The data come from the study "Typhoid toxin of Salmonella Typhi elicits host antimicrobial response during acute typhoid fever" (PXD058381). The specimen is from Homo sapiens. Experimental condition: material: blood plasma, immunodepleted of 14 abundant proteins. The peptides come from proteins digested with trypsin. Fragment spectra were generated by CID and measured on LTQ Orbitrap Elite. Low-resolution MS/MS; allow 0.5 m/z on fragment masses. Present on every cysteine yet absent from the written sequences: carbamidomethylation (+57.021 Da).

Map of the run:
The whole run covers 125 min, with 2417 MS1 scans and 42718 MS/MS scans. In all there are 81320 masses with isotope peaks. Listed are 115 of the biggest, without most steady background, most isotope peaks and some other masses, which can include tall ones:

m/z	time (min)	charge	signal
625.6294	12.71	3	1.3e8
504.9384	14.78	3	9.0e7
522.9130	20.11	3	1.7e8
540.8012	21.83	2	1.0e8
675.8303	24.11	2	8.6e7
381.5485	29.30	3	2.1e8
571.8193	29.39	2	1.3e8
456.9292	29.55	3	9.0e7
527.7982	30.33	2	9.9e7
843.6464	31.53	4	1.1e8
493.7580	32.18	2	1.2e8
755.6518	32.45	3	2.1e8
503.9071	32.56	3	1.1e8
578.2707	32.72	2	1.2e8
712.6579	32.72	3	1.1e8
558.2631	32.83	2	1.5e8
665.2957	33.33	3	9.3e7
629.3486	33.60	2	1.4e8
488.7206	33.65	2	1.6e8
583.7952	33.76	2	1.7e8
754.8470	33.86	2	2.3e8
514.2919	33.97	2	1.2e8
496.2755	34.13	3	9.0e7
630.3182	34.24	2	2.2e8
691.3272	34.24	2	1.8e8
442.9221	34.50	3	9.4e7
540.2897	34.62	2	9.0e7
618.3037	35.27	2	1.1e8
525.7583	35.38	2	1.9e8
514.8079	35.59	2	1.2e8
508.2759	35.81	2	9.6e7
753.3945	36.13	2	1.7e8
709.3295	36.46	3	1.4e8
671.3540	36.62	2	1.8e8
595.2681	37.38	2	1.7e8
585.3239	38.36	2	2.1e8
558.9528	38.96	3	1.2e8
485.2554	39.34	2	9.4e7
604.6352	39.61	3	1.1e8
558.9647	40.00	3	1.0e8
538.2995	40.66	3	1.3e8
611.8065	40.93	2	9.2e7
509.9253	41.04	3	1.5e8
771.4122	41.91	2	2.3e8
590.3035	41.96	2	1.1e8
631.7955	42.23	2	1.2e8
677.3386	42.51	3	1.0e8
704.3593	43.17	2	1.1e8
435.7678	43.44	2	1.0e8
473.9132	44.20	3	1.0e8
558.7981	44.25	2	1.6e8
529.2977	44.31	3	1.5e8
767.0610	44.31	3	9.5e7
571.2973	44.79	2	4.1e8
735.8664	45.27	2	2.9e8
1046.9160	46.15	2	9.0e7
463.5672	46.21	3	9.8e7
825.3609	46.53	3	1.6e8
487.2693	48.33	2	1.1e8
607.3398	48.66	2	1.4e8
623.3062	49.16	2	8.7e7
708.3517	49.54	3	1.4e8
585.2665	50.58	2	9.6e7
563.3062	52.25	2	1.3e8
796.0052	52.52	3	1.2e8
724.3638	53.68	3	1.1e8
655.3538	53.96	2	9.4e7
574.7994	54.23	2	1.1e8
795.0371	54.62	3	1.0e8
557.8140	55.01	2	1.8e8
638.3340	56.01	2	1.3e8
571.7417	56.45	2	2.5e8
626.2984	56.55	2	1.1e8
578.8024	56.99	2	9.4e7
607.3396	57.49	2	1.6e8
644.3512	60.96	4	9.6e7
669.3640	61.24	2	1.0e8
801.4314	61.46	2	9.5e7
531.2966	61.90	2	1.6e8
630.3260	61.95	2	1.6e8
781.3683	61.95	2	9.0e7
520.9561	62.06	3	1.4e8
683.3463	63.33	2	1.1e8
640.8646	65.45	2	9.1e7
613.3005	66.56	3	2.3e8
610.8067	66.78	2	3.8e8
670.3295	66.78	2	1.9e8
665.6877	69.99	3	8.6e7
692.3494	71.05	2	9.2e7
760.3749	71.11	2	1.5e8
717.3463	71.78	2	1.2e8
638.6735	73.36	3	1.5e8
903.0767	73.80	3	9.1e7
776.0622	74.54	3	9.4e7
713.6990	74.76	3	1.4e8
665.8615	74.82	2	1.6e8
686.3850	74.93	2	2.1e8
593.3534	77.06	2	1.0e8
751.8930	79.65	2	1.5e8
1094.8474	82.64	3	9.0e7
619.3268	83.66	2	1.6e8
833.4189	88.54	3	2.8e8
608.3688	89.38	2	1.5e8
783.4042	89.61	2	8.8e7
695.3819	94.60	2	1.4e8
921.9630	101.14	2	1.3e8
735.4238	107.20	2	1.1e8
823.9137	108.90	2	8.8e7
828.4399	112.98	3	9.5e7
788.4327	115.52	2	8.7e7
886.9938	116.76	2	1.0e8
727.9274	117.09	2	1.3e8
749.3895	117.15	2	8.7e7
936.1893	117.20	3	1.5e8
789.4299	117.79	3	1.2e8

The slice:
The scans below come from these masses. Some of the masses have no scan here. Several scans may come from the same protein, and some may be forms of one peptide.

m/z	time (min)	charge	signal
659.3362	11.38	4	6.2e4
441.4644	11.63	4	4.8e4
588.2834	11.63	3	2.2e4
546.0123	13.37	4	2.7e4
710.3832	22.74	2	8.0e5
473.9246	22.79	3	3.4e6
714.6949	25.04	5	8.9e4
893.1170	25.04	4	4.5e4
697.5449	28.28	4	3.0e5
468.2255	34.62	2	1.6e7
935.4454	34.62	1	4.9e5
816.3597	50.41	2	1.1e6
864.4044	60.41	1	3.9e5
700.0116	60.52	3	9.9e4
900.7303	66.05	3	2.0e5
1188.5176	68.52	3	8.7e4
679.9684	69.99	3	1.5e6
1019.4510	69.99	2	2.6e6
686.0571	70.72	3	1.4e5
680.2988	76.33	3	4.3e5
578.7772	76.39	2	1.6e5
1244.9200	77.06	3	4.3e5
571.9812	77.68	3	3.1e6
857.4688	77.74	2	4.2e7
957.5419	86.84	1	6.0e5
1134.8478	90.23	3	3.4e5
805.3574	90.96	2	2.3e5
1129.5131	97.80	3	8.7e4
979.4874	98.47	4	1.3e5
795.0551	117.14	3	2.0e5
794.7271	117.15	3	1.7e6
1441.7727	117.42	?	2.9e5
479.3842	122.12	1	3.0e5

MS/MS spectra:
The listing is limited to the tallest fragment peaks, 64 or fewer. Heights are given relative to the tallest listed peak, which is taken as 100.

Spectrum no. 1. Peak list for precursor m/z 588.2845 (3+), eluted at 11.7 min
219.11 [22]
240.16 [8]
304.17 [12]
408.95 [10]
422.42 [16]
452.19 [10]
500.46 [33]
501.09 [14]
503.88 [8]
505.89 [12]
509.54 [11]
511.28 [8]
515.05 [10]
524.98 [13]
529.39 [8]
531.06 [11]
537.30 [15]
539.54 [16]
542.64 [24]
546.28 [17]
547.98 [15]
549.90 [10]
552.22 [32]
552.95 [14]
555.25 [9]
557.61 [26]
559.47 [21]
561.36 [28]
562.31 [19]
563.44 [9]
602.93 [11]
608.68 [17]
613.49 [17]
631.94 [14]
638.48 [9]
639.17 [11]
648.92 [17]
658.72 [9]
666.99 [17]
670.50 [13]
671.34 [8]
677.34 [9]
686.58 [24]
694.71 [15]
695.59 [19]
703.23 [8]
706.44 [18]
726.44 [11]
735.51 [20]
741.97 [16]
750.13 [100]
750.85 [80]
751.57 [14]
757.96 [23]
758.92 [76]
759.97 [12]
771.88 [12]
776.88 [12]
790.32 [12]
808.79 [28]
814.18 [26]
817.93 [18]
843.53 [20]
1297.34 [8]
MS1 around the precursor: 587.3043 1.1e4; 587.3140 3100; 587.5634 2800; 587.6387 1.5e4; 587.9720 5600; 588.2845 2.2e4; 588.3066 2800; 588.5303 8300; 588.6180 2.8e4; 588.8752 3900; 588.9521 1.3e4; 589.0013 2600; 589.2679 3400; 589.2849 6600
What each peak is: 559.47 -> y_5; 706.44 -> y_6; 843.53 -> y_7; 422.42 -> y_7++; 758.92 -> y_12++; 529.39 -> b_8++; 602.93 -> b_9++; 666.99 -> b_10++; 750.13 -> y_12-H2O++; 500.46 -> y_12-H2O+++; 219.11 -> a_2; 808.79 -> y_13++ or b_13++
First choice: M[Oxidation]VQQECKHFQNLGK
P(correct): 0.99
Source protein: Afamin (AFM, P43652)

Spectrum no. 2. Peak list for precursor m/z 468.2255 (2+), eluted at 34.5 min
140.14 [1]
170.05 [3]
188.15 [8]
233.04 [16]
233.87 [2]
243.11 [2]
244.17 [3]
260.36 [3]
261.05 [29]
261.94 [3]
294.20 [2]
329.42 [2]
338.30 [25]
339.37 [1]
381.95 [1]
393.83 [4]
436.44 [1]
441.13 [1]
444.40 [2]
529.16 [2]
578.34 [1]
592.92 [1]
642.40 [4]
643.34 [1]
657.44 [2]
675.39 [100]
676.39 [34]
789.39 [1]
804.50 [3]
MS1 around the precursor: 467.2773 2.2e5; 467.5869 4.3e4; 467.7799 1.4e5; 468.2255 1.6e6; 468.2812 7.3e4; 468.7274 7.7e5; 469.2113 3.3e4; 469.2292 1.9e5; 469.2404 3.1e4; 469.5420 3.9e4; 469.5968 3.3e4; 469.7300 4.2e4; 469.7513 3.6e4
What each peak is: 294.20 -> y_2; 675.39 -> y_5; 338.30 -> y_5++; 804.50 -> y_6; 261.05 -> b_2; 642.40 -> b_5; 789.39 -> b_6; 393.83 -> y_6-H2O++; 243.11 -> b_2-H2O; 233.04 -> a_2; 643.34 -> b_5 iso1; 676.39 -> y_5 iso1
First choice: MEPFHFK
P(correct): 0.85
Other candidates: other - 0.15
Source protein: Plasma protease C1 inhibitor (SERPING1, P05155)

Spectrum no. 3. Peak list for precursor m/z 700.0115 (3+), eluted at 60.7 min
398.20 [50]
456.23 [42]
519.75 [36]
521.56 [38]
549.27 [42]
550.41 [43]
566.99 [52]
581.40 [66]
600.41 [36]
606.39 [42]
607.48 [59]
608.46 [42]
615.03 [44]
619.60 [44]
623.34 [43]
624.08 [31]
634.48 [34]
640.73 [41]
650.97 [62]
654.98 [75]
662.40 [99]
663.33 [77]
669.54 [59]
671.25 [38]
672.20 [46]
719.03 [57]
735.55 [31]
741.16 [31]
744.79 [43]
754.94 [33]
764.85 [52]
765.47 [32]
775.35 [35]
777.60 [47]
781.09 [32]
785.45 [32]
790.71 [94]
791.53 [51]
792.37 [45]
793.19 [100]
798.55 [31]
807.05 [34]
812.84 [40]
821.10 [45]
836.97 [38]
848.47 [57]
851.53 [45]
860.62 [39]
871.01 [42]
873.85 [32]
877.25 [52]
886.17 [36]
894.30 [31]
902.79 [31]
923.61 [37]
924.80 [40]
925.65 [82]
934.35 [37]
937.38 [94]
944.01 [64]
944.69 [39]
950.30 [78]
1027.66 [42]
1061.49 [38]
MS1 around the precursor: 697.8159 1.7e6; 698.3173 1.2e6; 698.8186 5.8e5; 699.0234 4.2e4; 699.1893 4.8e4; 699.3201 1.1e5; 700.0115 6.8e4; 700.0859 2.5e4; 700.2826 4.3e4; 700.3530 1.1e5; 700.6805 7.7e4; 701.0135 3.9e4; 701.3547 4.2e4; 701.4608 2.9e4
What each peak is: 549.27 -> y_4; 662.40 -> y_5; 937.38 -> y_7; 519.75 -> y_8++; 650.97 -> y_10++; 764.85 -> y_12++; 456.23 -> b_4; 669.54 -> b_6; 798.55 -> b_7; 581.40 -> b_10++; 654.98 -> b_11++; 719.03 -> b_12++
First choice: VLKDNVEM[Oxidation]DTFQIECLK
P(correct): 0.99
Source protein: Mannan-binding lectin serine protease 1 (MASP1, P48740)

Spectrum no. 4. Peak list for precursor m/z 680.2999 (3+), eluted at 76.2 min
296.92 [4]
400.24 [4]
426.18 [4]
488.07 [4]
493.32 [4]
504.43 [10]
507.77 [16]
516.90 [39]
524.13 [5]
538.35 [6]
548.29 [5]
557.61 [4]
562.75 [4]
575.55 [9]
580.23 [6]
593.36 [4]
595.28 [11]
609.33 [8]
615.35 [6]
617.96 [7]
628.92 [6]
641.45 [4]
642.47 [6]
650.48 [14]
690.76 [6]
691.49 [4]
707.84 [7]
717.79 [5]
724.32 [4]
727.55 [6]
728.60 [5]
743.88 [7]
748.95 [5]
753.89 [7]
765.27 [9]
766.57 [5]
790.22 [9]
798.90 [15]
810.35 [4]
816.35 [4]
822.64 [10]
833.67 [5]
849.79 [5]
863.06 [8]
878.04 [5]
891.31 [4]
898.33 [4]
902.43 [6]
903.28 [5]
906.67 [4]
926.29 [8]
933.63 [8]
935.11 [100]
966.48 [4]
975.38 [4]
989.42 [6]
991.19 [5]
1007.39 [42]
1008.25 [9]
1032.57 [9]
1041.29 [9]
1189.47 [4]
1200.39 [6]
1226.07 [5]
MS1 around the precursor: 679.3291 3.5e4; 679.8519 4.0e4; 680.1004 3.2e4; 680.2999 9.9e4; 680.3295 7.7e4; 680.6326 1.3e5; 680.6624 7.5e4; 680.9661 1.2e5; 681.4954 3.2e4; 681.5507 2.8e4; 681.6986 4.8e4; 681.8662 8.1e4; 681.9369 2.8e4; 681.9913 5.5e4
What each peak is: 580.23 -> y_5; 1032.57 -> y_9; 516.90 -> y_9++; 595.28 -> y_11++; 863.06 -> y_15++; 1007.39 -> b_9; 504.43 -> b_9++; 609.33 -> b_11++; 507.77 -> y_9-H2O++; 891.31 -> b_8-NH3; 989.42 -> b_9-H2O; 1008.25 -> b_9 iso1
First choice: CGPCFNN[Deamidated]GVPILEGTSCR
P(correct): 0.60
Other candidates: CGPCFN[Deamidated]NGVPILEGTSCR - 0.10; other - 0.30
Source protein: Complement component C8 alpha chain (C8A, P07357), if the peptide is right

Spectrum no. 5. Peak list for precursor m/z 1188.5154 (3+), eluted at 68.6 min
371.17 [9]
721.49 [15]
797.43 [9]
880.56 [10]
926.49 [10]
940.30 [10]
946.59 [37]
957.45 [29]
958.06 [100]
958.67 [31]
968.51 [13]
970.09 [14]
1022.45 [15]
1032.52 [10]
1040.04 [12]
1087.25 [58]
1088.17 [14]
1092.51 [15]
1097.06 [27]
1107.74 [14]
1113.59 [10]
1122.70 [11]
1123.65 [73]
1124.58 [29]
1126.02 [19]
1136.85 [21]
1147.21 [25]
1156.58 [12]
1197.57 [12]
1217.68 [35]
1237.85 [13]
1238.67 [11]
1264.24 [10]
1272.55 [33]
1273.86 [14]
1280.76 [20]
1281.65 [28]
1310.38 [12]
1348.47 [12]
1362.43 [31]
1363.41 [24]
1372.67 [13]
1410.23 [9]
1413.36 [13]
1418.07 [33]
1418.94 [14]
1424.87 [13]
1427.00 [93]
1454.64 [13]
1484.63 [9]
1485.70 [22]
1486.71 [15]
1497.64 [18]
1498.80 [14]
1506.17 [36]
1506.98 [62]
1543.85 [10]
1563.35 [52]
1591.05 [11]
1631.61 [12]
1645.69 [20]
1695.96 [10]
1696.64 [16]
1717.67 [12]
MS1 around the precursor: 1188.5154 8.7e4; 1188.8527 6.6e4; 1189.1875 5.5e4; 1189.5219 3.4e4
What each peak is: 721.49 -> y_6; 946.59 -> y_8; 1087.25 -> y_18++; 1136.85 -> y_19++; 1362.43 -> y_22++; 1427.00 -> y_23++; 1506.98 -> y_24++; 1563.35 -> y_25++; 1097.06 -> y_26+++; 1126.02 -> y_27+++; 958.67 -> b_16++; 1032.52 -> b_17++; 1645.69 -> b_27++; 1497.64 -> y_24-H2O++; 1113.59 -> b_9-H2O; 1372.67 -> b_11-H2O; 1147.21 -> b_19-H2O++; 1413.36 -> b_23-H2O++ or y_11
First choice: TSSYLCQYQCVN[Deamidated]EPGKFSCM[Oxidation]CPQGYQVVR
P(correct): 0.55
Other candidates: TSSYLCQYQCVNEPGKFSCM[Oxidation]CPQGYQVVR with an M+1 precursor - 0.20; TSSYLCQ[Deamidated]YQCVNEP[Oxidation]GKFSCMCPQGYQVVR - 0.05; other - 0.20
Source protein: EGF-containing fibulin-like extracellular matrix protein 1 (EFEMP1, Q12805), if the peptide is right

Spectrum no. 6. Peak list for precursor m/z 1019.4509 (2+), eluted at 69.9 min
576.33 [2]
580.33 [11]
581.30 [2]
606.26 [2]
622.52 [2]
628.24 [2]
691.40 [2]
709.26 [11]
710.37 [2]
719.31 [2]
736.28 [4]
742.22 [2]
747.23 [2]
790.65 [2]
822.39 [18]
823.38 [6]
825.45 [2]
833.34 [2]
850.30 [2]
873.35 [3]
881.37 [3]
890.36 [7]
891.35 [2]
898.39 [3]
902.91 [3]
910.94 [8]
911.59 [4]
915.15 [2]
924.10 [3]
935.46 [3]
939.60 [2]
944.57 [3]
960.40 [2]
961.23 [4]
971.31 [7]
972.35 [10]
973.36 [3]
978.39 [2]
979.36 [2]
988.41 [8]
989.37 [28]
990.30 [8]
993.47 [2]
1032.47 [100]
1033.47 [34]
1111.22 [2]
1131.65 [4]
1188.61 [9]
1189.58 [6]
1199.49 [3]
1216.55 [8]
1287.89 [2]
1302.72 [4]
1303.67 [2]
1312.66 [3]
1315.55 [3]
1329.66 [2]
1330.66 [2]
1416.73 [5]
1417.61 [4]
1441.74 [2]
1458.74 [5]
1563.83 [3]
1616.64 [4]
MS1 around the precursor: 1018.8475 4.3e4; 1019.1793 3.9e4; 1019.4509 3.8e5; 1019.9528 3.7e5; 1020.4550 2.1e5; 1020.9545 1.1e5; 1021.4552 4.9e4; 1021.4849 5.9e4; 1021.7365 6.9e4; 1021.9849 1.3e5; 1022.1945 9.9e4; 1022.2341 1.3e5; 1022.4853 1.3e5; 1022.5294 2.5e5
What each peak is: 580.33 -> y_5; 709.26 -> y_6; 822.39 -> y_7; 935.46 -> y_8; 1032.47 -> y_9; 1131.65 -> y_10; 1188.61 -> y_11; 1302.72 -> y_12; 1416.73 -> y_13; 1563.83 -> y_14; 910.94 -> y_16++; 939.60 -> y_17++; 736.28 -> b_6; 850.30 -> b_7; 1216.55 -> b_11; 1329.66 -> b_12; 1458.74 -> b_13; 1616.64 -> b_15; 691.40 -> y_6-H2O; 719.31 -> b_6-NH3; 833.34 -> b_7-NH3; 890.36 -> b_8-NH3; 988.41 -> b_9-H2O; 989.37 -> b_9-NH3; 1199.49 -> b_11-NH3; 1312.66 -> b_12-NH3; 1441.74 -> b_13-NH3; 581.30 -> y_5 iso1; 710.37 -> y_6 iso1; 823.38 -> y_7 iso1; 891.35 -> b_8-NH3 iso1; 990.30 -> b_9-NH3 iso1; 1033.47 -> y_9 iso1; 1189.58 -> y_11 iso1; 1303.67 -> y_12 iso1; 1417.61 -> y_13 iso1
First choice: CGPCFNNGVPILEGTSCR
P(correct): 0.99
Source protein: Complement component C8 alpha chain (C8A, P07357)

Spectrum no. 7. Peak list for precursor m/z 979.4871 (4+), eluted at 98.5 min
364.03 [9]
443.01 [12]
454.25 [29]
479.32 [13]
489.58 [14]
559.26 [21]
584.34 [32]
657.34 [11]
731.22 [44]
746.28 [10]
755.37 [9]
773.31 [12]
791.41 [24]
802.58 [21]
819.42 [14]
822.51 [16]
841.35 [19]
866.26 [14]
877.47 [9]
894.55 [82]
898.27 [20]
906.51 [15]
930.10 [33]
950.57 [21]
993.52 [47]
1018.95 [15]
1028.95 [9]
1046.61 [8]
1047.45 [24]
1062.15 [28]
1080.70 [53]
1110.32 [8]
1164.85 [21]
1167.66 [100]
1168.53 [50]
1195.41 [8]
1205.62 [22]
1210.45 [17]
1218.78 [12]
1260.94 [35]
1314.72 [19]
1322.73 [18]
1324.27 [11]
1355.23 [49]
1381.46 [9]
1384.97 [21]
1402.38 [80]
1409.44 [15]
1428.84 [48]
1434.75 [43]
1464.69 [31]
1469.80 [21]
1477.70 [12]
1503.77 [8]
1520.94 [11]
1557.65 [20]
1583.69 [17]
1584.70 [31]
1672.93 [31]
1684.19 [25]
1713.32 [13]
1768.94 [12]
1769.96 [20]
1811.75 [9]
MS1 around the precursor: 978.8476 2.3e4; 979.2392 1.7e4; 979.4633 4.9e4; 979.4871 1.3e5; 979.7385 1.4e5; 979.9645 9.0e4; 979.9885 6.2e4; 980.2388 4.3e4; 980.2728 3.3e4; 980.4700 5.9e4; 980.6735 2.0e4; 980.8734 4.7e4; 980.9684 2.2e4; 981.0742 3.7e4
What each peak is: none
First choice: unidentified

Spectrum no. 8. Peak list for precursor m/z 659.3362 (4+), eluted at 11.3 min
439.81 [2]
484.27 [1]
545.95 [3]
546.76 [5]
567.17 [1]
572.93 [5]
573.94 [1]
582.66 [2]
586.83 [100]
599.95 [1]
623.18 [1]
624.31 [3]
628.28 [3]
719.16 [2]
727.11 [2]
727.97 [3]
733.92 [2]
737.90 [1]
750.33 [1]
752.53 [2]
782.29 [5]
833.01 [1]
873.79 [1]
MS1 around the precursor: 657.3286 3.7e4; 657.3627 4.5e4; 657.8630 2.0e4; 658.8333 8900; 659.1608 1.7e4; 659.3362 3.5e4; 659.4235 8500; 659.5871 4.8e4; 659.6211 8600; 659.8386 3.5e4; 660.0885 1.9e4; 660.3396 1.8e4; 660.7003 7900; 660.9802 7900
What each peak is: 545.95 -> b_9++
First choice: EQISEYQVLITASDSGSPPLSTRR
P(correct): 0.60
Other candidates: other - 0.40
Source protein: Protocadherin alpha-C1 (PCDHAC1, Q9H158), if the peptide is right

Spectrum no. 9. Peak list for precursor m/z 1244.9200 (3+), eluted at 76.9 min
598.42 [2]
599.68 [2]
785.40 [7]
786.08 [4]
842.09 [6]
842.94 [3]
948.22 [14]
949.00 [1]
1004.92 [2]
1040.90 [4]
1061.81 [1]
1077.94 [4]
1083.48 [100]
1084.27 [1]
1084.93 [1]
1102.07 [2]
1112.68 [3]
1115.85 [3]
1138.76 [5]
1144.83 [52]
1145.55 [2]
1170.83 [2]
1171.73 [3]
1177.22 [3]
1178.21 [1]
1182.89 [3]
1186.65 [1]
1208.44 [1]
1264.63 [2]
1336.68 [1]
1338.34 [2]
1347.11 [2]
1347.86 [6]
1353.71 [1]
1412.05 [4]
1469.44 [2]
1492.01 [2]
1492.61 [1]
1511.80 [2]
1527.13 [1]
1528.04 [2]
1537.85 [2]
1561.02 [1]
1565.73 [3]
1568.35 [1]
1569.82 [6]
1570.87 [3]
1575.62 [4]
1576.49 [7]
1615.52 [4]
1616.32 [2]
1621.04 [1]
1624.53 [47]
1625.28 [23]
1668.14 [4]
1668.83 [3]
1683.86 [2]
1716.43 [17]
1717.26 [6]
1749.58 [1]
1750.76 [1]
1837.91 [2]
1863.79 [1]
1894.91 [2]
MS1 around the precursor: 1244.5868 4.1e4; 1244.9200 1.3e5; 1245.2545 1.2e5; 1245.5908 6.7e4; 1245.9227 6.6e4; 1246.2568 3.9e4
What each peak is: 1569.82 -> y_13; 785.40 -> y_13++; 842.09 -> y_14++; 1894.91 -> y_16; 948.22 -> y_16++; 1347.11 -> y_23++; 1412.05 -> y_24++; 1492.01 -> y_25++; 1575.62 -> y_27++; 1624.53 -> y_28++; 1083.48 -> y_28+++; 1668.14 -> y_29++; 1716.43 -> y_30++; 1144.83 -> y_30+++; 1182.89 -> y_31+++; 1837.91 -> b_16; 1570.87 -> y_13 iso1
First choice: WNPSPPACEPNSCINLPDIPHASWETYPRPTK with an M+1 precursor
P(correct): 0.90
Source protein: C4b-binding protein alpha chain (C4BPA, P04003)

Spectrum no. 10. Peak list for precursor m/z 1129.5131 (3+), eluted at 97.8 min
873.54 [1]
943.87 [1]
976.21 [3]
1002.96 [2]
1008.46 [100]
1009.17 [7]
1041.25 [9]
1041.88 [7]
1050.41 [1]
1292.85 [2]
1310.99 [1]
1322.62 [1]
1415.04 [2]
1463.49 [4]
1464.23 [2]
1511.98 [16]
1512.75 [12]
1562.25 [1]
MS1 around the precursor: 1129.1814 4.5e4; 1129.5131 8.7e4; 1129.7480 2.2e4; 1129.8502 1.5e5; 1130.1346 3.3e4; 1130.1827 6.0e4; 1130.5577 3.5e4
What each peak is: 1415.04 -> y_23++; 1463.49 -> y_24++; 976.21 -> y_24+++; 1511.98 -> y_25++; 1008.46 -> y_25+++; 1041.25 -> y_26+++
First choice: TYVPPPFSQDLFTFHADMCQSQNEELQR with an M+1 precursor
P(correct): 0.30
Other candidates: TYVPPPFSQDLFTFHADMCQSQN[Deamidated]EELQR - 0.10; TYVPPPFSQ[Deamidated]DLFTFHADMCQSQNEELQR - 0.05; other - 0.55
Source protein: Afamin (AFM, P43652), if the peptide is right

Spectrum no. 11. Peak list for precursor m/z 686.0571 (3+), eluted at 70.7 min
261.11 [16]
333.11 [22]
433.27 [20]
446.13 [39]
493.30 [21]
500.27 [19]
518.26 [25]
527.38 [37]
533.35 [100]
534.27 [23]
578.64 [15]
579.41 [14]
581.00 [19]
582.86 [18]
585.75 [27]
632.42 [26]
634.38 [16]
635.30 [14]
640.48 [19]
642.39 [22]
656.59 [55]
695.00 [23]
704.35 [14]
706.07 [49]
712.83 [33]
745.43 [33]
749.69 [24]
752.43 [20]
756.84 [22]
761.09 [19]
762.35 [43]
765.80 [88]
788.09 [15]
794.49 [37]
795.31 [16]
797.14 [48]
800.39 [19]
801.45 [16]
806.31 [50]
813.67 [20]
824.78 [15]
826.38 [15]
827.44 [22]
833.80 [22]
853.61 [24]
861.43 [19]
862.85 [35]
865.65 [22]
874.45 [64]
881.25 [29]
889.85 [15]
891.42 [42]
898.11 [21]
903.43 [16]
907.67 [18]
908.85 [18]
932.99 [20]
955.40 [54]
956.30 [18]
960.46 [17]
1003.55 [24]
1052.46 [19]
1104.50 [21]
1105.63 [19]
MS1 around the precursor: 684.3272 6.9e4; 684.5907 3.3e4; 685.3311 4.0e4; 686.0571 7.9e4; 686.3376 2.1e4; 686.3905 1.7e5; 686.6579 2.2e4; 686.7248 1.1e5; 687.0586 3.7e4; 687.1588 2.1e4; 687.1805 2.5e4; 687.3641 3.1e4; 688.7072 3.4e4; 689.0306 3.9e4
What each peak is: 333.11 -> y_3; 446.13 -> y_4; 533.35 -> y_5; 632.42 -> y_6; 745.43 -> y_7; 874.45 -> y_8; 1003.55 -> y_9; 765.80 -> y_14++; 752.43 -> b_7; 865.65 -> b_8; 433.27 -> b_8++; 656.59 -> b_12++; 712.83 -> b_13++; 762.35 -> b_14++; 806.31 -> b_15++; 862.85 -> b_16++; 891.42 -> b_17++; 955.40 -> b_18++; 582.86 -> b_11-H2O++; 797.14 -> b_15-H2O++; 853.61 -> b_16-H2O++; 527.38 -> b_5 or b_10++; 534.27 -> y_5 iso1
First choice: LTKIAPQLSTEELVSLGEK
P(correct): 0.99
Source protein: Afamin (AFM, P43652)

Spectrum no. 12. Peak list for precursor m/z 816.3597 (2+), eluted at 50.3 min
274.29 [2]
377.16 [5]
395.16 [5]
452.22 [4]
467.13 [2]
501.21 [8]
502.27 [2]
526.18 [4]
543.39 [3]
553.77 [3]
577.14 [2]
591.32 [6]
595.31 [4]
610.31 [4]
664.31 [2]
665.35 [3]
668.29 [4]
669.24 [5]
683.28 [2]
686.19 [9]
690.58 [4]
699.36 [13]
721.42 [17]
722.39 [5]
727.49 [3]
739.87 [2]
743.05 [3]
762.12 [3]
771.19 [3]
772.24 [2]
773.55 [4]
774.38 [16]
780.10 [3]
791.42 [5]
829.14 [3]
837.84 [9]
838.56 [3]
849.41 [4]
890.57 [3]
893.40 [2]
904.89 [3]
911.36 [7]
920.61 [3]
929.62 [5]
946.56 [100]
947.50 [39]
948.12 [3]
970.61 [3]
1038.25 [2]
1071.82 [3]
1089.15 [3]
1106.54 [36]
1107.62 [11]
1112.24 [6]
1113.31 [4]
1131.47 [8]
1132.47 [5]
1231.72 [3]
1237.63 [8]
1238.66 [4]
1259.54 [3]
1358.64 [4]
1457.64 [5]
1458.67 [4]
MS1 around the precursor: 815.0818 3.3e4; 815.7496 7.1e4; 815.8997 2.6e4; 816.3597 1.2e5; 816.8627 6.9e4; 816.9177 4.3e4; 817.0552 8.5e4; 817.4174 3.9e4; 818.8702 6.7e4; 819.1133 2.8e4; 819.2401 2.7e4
What each peak is: 274.29 -> y_2; 501.21 -> y_4; 664.31 -> y_5; 721.42 -> y_6; 849.41 -> y_7; 946.56 -> y_8; 1106.54 -> y_9; 553.77 -> y_9++; 1237.63 -> y_10; 699.36 -> y_11++; 743.05 -> y_12++; 395.16 -> b_3; 526.18 -> b_4; 686.19 -> b_5; 911.36 -> b_7; 1131.47 -> b_9; 1259.54 -> b_10; 1358.64 -> b_11; 1457.64 -> b_12; 377.16 -> b_3-H2O; 668.29 -> b_5-H2O; 893.40 -> b_7-H2O; 502.27 -> y_4 iso1; 722.39 -> y_6 iso1; 947.50 -> y_8 iso1; 1107.62 -> y_9 iso1; 1132.47 -> b_9 iso1; 1238.66 -> y_10 iso1; 1458.67 -> b_12 iso1
First choice: FSCMCPQGYQVVR
P(correct): 0.99
Source protein: EGF-containing fibulin-like extracellular matrix protein 1 (EFEMP1, Q12805)

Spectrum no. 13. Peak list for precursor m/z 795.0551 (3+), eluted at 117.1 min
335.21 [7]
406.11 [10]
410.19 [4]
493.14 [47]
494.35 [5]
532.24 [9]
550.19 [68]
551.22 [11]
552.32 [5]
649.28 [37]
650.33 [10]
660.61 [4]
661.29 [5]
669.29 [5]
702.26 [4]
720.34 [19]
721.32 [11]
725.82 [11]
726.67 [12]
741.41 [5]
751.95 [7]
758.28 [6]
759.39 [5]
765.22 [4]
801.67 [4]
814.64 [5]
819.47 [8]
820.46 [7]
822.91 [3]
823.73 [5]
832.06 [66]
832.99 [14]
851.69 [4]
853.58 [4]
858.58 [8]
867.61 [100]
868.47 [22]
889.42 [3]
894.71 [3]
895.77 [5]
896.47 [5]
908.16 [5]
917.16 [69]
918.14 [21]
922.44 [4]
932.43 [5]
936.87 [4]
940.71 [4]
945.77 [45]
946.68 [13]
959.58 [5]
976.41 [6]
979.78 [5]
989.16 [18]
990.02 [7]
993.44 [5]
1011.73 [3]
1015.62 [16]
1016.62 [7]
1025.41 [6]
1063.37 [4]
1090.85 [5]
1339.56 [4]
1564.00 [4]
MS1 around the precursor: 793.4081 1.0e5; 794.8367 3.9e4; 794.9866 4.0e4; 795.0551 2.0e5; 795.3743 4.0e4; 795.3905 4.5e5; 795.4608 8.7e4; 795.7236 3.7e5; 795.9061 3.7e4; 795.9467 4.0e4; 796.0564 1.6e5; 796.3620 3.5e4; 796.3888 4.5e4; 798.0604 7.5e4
What each peak is: 335.21 -> y_2; 406.11 -> y_3; 493.14 -> y_4; 550.19 -> y_5; 649.28 -> y_6; 720.34 -> y_7; 819.47 -> y_8; 410.19 -> y_8++; 1025.41 -> y_19++; 922.44 -> b_8; 993.44 -> b_9; 669.29 -> b_12++; 725.82 -> b_13++; 832.06 -> b_15++; 867.61 -> b_16++; 917.16 -> b_17++; 945.77 -> b_18++; 989.16 -> b_19++; 532.24 -> y_5-H2O; 702.26 -> y_7-H2O; 758.28 -> b_7-NH3; 976.41 -> b_9-NH3; 822.91 -> b_15-H2O++; 858.58 -> b_16-H2O++; 1015.62 -> b_20-H2O++; 551.22 -> y_5 iso1; 650.33 -> y_6 iso1; 721.32 -> y_7 iso1
First choice: ANFDAQQFAGTWLLVAVGSACR with an M+1 precursor
P(correct): 0.85
Other candidates: other - 0.15
Source protein: Complement component C8 gamma chain (C8G, P07360)

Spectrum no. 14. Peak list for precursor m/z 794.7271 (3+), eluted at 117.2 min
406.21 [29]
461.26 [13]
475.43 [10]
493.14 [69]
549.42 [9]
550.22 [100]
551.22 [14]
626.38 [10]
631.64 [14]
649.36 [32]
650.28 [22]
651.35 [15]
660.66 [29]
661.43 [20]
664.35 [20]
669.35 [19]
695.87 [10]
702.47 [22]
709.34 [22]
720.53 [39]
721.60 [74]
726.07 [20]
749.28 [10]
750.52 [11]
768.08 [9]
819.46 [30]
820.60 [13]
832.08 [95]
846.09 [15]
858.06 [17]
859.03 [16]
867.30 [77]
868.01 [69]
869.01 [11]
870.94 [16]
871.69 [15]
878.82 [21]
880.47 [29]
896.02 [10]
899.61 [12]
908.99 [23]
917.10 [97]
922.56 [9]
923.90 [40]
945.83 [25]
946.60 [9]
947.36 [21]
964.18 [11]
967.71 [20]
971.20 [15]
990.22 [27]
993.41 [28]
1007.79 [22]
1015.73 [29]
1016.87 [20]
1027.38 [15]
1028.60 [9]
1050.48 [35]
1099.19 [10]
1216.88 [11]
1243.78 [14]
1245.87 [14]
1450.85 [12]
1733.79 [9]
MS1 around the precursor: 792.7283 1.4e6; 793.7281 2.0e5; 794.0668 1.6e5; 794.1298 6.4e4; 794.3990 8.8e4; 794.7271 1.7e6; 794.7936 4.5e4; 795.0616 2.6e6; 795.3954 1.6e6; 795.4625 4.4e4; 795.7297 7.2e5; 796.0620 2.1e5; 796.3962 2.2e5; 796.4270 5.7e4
What each peak is: 406.21 -> y_3; 493.14 -> y_4; 550.22 -> y_5; 649.36 -> y_6; 720.53 -> y_7; 819.46 -> y_8; 1099.19 -> y_20++; 922.56 -> b_8; 993.41 -> b_9; 1050.48 -> b_10; 669.35 -> b_12++; 726.07 -> b_13++; 832.08 -> b_15++; 1733.79 -> b_16; 867.30 -> b_16++; 917.10 -> b_17++; 945.83 -> b_18++; 1015.73 -> b_20-H2O++; 551.22 -> y_5 iso1; 820.60 -> y_8 iso1
First choice: ANFDAQQFAGTWLLVAVGSACR
P(correct): 0.99
Source protein: Complement component C8 gamma chain (C8G, P07360)

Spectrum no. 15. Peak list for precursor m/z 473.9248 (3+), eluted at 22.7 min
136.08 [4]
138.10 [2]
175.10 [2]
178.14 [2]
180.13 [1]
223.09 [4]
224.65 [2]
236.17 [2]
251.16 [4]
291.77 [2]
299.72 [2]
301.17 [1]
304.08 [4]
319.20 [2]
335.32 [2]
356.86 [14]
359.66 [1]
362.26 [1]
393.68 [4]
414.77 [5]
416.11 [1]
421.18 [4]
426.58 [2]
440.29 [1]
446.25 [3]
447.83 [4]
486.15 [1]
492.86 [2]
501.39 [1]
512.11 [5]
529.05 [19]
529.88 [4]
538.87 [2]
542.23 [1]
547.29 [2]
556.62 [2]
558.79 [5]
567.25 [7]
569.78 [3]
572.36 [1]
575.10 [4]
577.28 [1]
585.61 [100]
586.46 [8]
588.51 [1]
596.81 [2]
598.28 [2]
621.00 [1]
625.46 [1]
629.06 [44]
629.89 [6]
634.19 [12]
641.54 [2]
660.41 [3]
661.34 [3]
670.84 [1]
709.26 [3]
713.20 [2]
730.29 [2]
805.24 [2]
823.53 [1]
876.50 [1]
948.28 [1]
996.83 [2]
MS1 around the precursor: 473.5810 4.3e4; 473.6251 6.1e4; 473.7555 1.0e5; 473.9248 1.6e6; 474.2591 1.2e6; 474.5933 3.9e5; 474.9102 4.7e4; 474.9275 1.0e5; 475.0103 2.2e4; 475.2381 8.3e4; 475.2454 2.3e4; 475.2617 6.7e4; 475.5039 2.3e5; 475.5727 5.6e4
What each peak is: 356.86 -> y_6++; 529.05 -> y_9++; 585.61 -> y_10++; 629.06 -> y_11++; 251.16 -> b_2; 223.09 -> a_2
First choice: YSLNDDLKPAKR
P(correct): 0.99
Source protein: Complement C5 (C5, P01031)

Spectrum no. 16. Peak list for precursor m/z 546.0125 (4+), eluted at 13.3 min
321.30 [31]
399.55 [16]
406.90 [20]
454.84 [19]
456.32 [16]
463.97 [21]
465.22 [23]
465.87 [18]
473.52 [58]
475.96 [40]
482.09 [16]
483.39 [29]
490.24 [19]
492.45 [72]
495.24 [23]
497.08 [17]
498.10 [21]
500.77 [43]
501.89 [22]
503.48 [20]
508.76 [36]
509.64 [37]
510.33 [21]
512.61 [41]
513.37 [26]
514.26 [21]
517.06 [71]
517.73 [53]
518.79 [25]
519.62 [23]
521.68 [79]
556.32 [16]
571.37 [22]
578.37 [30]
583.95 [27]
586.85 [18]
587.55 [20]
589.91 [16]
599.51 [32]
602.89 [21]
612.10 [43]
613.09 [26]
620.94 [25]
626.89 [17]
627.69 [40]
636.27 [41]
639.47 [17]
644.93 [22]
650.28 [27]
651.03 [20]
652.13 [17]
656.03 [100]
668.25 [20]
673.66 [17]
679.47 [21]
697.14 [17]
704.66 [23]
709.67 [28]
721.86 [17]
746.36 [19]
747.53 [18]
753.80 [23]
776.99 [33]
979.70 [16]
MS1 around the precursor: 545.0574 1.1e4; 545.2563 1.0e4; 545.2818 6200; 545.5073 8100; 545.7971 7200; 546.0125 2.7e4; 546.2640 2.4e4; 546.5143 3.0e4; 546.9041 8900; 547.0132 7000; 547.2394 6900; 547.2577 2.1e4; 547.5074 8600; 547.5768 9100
What each peak is: 321.30 -> y_3; 636.27 -> y_6; 979.70 -> y_9; 656.03 -> y_17+++; 709.67 -> b_12++; 473.52 -> b_12+++; 521.68 -> b_9++ or y_5; 626.89 -> y_11++ or y_16+++
First choice: DTSKVM[Oxidation]NHICSKQDSISSK
P(correct): 0.99
Source protein: Afamin (AFM, P43652)

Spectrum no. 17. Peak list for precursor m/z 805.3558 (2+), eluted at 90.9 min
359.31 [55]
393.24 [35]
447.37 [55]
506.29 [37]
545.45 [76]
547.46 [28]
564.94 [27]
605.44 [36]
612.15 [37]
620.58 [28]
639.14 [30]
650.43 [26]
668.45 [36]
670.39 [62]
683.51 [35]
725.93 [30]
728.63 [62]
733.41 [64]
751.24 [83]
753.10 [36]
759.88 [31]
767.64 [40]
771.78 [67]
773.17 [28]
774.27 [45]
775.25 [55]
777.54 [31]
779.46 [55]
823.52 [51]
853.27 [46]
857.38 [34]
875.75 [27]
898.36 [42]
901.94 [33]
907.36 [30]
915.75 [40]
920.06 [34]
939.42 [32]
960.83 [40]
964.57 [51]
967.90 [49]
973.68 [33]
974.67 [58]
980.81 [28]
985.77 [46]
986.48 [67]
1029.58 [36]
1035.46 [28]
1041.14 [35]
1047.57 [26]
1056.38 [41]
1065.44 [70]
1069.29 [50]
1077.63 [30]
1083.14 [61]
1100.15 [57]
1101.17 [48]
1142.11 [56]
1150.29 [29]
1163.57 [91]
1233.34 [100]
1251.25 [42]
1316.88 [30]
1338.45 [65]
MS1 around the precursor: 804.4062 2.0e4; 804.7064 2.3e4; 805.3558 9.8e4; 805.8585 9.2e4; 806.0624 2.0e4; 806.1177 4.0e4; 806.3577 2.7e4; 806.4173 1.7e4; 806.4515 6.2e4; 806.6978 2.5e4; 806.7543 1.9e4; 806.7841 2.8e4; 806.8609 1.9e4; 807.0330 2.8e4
What each peak is: 359.31 -> y_3; 545.45 -> y_4; 875.75 -> y_8; 1163.57 -> y_10; 639.14 -> y_11++; 447.37 -> b_4; 907.36 -> b_8; 964.57 -> b_9; 1065.44 -> b_10; 1047.57 -> b_10-H2O
First choice: [Formyl]-FSAICQGDGTWSPR
P(correct): 0.90
Source protein: C4b-binding protein alpha chain (C4BPA, P04003)

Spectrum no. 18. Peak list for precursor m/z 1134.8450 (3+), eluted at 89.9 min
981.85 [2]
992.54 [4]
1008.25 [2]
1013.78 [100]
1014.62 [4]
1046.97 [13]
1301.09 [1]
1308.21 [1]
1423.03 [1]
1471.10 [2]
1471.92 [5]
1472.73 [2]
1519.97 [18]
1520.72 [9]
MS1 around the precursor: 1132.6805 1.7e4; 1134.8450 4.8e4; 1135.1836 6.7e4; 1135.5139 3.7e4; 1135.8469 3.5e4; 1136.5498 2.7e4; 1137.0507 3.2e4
What each peak is: 1519.97 -> y_25++; 1013.78 -> y_25+++; 1046.97 -> b_18-H2O++ or y_26+++
First choice: TYVPPPFSQDLFTFHADM[Oxidation]CQSQNEELQR with an M+1 precursor
P(correct): 0.30
Other candidates: TYVPPPFSQDLFTFHADM[Oxidation]CQSQN[Deamidated]EELQR - 0.10; TYVPPPFSQDLFTFHADM[Oxidation]CQ[Deamidated]SQNEELQR - 0.05; TYVPPPFSQ[Deamidated]DLFTFHADM[Oxidation]CQSQNEELQR - 0.05; other - 0.50
Source protein: Afamin (AFM, P43652), if the peptide is right

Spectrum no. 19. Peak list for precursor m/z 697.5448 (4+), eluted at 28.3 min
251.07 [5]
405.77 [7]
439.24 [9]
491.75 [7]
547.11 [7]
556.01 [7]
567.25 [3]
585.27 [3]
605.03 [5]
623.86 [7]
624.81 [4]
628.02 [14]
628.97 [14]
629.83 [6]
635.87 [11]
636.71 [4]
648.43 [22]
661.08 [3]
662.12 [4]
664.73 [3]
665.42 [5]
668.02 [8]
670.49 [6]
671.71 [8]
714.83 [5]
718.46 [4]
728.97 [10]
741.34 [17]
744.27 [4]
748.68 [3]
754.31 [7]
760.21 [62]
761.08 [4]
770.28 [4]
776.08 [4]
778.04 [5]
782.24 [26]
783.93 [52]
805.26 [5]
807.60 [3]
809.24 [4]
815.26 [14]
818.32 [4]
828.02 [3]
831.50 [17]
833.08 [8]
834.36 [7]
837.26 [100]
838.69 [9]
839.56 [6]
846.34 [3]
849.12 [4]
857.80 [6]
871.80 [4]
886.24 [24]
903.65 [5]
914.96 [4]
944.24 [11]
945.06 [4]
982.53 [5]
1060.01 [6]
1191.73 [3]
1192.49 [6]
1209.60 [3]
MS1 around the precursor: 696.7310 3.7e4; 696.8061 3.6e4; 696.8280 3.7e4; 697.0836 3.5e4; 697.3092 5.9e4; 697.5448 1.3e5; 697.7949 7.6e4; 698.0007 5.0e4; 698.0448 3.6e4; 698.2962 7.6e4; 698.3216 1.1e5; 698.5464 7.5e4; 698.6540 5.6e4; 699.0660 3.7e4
What each peak is: 982.53 -> y_10; 635.87 -> y_12++; 728.97 -> y_14++; 741.34 -> y_20+++; 760.21 -> y_21+++; 783.93 -> y_22+++; 837.26 -> y_23+++; 886.24 -> y_24+++; 439.24 -> b_3; 567.25 -> b_5; 251.07 -> a_2; 648.43 -> y_6-H2O or y_18+++
First choice: MFCAGYDTKQEDACQGDSGGPHVTR
P(correct): 0.99
Source protein: Coagulation factor X (F10, P00742)

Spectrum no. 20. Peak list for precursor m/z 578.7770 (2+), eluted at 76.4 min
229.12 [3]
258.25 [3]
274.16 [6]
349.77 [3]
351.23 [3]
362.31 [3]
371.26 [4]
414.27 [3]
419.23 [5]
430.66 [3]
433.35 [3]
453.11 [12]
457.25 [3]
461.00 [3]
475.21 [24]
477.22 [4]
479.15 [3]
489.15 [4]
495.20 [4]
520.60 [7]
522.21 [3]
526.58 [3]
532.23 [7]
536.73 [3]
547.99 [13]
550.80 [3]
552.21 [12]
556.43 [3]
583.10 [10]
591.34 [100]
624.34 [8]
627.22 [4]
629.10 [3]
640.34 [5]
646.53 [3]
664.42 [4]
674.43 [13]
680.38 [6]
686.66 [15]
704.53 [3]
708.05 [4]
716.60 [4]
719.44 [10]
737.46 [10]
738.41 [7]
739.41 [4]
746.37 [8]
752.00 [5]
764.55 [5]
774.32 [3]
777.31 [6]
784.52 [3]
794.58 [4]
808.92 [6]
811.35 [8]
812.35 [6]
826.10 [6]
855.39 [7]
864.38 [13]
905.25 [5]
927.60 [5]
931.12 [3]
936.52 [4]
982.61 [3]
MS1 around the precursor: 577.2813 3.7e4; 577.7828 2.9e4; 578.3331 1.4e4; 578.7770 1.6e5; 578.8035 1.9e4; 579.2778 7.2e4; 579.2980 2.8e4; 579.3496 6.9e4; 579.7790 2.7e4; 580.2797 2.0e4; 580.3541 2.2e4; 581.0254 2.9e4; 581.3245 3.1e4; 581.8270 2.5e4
What each peak is: 274.16 -> y_2; 591.34 -> y_5; 864.38 -> y_7; 453.11 -> b_3; 419.23 -> y_3-H2O; 477.22 -> y_4-NH3
First choice: [Formyl]-YTCLPGYVR
P(correct): 0.85
Other candidates: other - 0.15
Source protein: C4b-binding protein alpha chain (C4BPA, P04003)

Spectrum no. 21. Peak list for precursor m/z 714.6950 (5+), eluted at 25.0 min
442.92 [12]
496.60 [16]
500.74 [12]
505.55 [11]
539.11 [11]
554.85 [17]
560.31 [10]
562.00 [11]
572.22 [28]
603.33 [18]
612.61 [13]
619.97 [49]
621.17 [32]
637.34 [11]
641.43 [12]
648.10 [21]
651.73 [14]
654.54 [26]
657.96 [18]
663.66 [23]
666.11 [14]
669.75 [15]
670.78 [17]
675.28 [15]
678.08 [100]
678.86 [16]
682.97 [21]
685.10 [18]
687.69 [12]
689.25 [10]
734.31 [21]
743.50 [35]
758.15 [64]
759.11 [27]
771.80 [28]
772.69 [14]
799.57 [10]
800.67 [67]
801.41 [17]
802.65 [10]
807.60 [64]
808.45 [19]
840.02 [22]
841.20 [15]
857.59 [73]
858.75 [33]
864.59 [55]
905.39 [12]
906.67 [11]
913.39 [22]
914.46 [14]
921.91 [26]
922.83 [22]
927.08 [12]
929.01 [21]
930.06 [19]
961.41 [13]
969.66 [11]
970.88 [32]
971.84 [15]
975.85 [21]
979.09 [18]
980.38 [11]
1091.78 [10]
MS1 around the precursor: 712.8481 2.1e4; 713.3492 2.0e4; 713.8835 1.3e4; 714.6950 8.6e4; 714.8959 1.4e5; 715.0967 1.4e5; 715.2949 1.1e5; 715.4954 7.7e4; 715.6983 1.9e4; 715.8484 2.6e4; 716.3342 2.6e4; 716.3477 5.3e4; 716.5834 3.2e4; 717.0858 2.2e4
What each peak is: 905.39 -> y_8; 743.50 -> y_12++; 921.91 -> y_16++; 979.09 -> y_17++; 500.74 -> b_8++; 678.08 -> b_11++; 758.15 -> b_12++; 807.60 -> b_13++; 864.59 -> b_14++; 929.01 -> b_15++; 619.97 -> b_15+++; 857.59 -> y_15++ or y_22+++
First choice: NCETHKDDQLICVNENGGCEQYCSDHTGTK
P(correct): 0.99
Source protein: Coagulation factor VII (F7, P08709)

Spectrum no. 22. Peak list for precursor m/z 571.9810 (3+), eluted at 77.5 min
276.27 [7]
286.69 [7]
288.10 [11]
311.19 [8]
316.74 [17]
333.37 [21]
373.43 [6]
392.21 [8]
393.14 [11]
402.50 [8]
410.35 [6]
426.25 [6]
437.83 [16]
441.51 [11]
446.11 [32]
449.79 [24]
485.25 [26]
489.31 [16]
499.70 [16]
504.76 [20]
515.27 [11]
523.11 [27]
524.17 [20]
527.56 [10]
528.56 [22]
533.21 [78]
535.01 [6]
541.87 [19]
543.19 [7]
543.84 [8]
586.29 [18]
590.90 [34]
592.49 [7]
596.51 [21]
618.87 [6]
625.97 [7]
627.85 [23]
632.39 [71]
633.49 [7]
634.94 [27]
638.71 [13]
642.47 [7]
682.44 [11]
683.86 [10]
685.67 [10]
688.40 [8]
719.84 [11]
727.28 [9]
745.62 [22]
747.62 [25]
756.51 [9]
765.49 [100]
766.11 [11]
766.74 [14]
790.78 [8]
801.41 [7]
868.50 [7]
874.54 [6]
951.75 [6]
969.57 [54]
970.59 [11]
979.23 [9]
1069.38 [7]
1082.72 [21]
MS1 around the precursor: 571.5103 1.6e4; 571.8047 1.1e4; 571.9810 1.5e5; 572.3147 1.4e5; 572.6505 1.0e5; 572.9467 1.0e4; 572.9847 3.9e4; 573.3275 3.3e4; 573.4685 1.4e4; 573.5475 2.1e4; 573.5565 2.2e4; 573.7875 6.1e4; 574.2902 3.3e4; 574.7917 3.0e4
Relative to scan 11, this peptide measures about 342.23 Da lighter. Recurring here: that scan's y_3, y_4, y_5, y_6, y_7, y_8 and y_14++. Shifted by that mass, divided by the ion's charge: that scan's b_7 to 410.35 (b_4 here), b_12++ to 485.25 (b_9++ here), b_13++ to 541.87 (b_10++ here), b_15++ to 634.94 (b_12++ here), b_17++ to 719.84 (b_14++ here).
What each peak is: 276.27 -> y_2; 333.37 -> y_3; 446.11 -> y_4; 533.21 -> y_5; 632.39 -> y_6; 316.74 -> y_6++; 745.62 -> y_7; 373.43 -> y_7++; 874.54 -> y_8; 437.83 -> y_8++; 596.51 -> y_11++; 765.49 -> y_14++; 410.35 -> b_4; 969.57 -> b_9; 485.25 -> b_9++; 1082.72 -> b_10; 541.87 -> b_10++; 634.94 -> b_12++; 719.84 -> b_14++; 515.27 -> y_5-H2O; 392.21 -> b_4-H2O; 592.49 -> b_6-H2O; 625.97 -> b_12-H2O++; 682.44 -> b_13-H2O++; 633.49 -> y_6 iso1; 970.59 -> b_9 iso1
First choice: IAPQLSTEELVSLGEK
P(correct): 0.99
Source protein: Afamin (AFM, P43652)

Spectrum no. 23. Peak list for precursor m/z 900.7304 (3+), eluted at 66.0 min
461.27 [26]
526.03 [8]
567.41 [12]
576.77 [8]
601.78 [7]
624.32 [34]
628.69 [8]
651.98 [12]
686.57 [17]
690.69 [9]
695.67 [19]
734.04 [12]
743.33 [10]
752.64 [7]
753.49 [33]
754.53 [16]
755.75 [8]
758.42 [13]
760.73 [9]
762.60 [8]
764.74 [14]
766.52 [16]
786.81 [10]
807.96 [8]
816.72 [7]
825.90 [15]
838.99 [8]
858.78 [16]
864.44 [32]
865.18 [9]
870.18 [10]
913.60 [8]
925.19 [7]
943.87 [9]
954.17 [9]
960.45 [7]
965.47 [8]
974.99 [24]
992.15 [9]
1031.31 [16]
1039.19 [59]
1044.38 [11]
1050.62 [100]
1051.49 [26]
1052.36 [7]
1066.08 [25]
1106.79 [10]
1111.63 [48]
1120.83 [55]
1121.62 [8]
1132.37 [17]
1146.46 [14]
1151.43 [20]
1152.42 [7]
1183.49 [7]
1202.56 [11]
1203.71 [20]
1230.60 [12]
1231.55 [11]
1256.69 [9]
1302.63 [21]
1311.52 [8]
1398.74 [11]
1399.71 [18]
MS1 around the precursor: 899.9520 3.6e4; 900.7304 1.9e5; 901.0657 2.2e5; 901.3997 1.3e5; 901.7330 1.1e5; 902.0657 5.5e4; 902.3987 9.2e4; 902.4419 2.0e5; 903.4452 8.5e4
What each peak is: 461.27 -> y_4; 624.32 -> y_5; 753.49 -> y_6; 1050.62 -> y_9; 526.03 -> y_9++; 1151.43 -> y_10; 1311.52 -> y_11; 1398.74 -> y_12; 960.45 -> b_8; 1031.31 -> b_9; 1146.46 -> b_10; 1203.71 -> b_11; 1302.63 -> b_12; 651.98 -> b_12++; 695.67 -> b_13++; 825.90 -> b_15++; 925.19 -> b_17++; 1039.19 -> b_19++; 1120.83 -> b_20++; 686.57 -> b_13-H2O++; 766.52 -> b_14-H2O++; 965.47 -> b_18-H2O++; 1111.63 -> b_20-H2O++; 754.53 -> y_6 iso1; 1051.49 -> y_9 iso1; 1152.42 -> y_10 iso1
First choice: CHEGYSLLADGVSCTPTVEYPCGK
P(correct): 0.99
Source protein: Coagulation factor VII (F7, P08709)

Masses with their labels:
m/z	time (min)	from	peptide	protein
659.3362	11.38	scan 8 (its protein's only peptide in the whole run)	EQISEYQVLITASDSGSPPLSTRR (uncertain)	PCDHAC1, if the peptide is right (rests on one peptide)
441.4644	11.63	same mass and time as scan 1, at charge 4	M[Oxidation]VQQECKHFQNLGK	AFM
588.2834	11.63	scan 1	M[Oxidation]VQQECKHFQNLGK	AFM
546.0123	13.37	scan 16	DTSKVM[Oxidation]NHICSKQDSISSK	AFM
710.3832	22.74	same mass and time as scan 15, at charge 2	YSLNDDLKPAKR	C5
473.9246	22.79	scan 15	YSLNDDLKPAKR	C5
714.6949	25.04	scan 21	NCETHKDDQLICVNENGGCEQYCSDHTGTK	F7
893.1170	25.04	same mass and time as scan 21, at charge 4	NCETHKDDQLICVNENGGCEQYCSDHTGTK	F7
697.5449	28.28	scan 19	MFCAGYDTKQEDACQGDSGGPHVTR	F10
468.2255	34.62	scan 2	MEPFHFK	SERPING1
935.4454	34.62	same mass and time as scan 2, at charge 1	MEPFHFK	SERPING1
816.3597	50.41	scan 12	FSCMCPQGYQVVR	EFEMP1
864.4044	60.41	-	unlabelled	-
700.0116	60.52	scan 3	VLKDNVEM[Oxidation]DTFQIECLK	MASP1
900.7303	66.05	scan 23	CHEGYSLLADGVSCTPTVEYPCGK	F7
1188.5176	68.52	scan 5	TSSYLCQYQCVN[Deamidated]EPGKFSCM[Oxidation]CPQGYQVVR (uncertain)	EFEMP1, if the peptide is right
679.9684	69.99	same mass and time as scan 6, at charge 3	CGPCFNNGVPILEGTSCR	C8A
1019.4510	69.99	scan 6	CGPCFNNGVPILEGTSCR	C8A
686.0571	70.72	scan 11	LTKIAPQLSTEELVSLGEK	AFM
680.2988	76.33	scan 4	CGPCFNN[Deamidated]GVPILEGTSCR (uncertain)	C8A, if the peptide is right
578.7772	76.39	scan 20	[Formyl]-YTCLPGYVR	C4BPA
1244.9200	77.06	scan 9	WNPSPPACEPNSCINLPDIPHASWETYPRPTK with an M+1 precursor	C4BPA
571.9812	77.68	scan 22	IAPQLSTEELVSLGEK	AFM
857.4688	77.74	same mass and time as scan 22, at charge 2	IAPQLSTEELVSLGEK	AFM
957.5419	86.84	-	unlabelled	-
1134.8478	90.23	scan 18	TYVPPPFSQDLFTFHADM[Oxidation]CQSQNEELQR with an M+1 precursor (only a guess)	AFM, if the peptide is right
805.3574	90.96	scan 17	[Formyl]-FSAICQGDGTWSPR	C4BPA
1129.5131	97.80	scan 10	TYVPPPFSQDLFTFHADMCQSQNEELQR with an M+1 precursor (only a guess)	AFM, if the peptide is right
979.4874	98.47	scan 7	unlabelled	-
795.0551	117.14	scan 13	ANFDAQQFAGTWLLVAVGSACR with an M+1 precursor	C8G
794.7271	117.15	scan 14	ANFDAQQFAGTWLLVAVGSACR	C8G
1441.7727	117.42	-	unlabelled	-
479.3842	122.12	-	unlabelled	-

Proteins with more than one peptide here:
- Scans 1, 11, 16 and 22: 4 peptides of Afamin (AFM, P43652). These scans cover residues 280-298, 411-424 and 435-453 of its 599 residues. Scans 10 and 18 may belong here too.
- Scans 9, 17 and 20: 3 peptides of C4b-binding protein alpha chain (C4BPA, P04003). These scans cover residues 79-87, 287-318 and 405-418 of its 597 residues.
- Scans 21 and 23: 2 peptides of Coagulation factor VII (F7, P08709). These scans cover residues 140-169 and 174-197 of its 466 residues.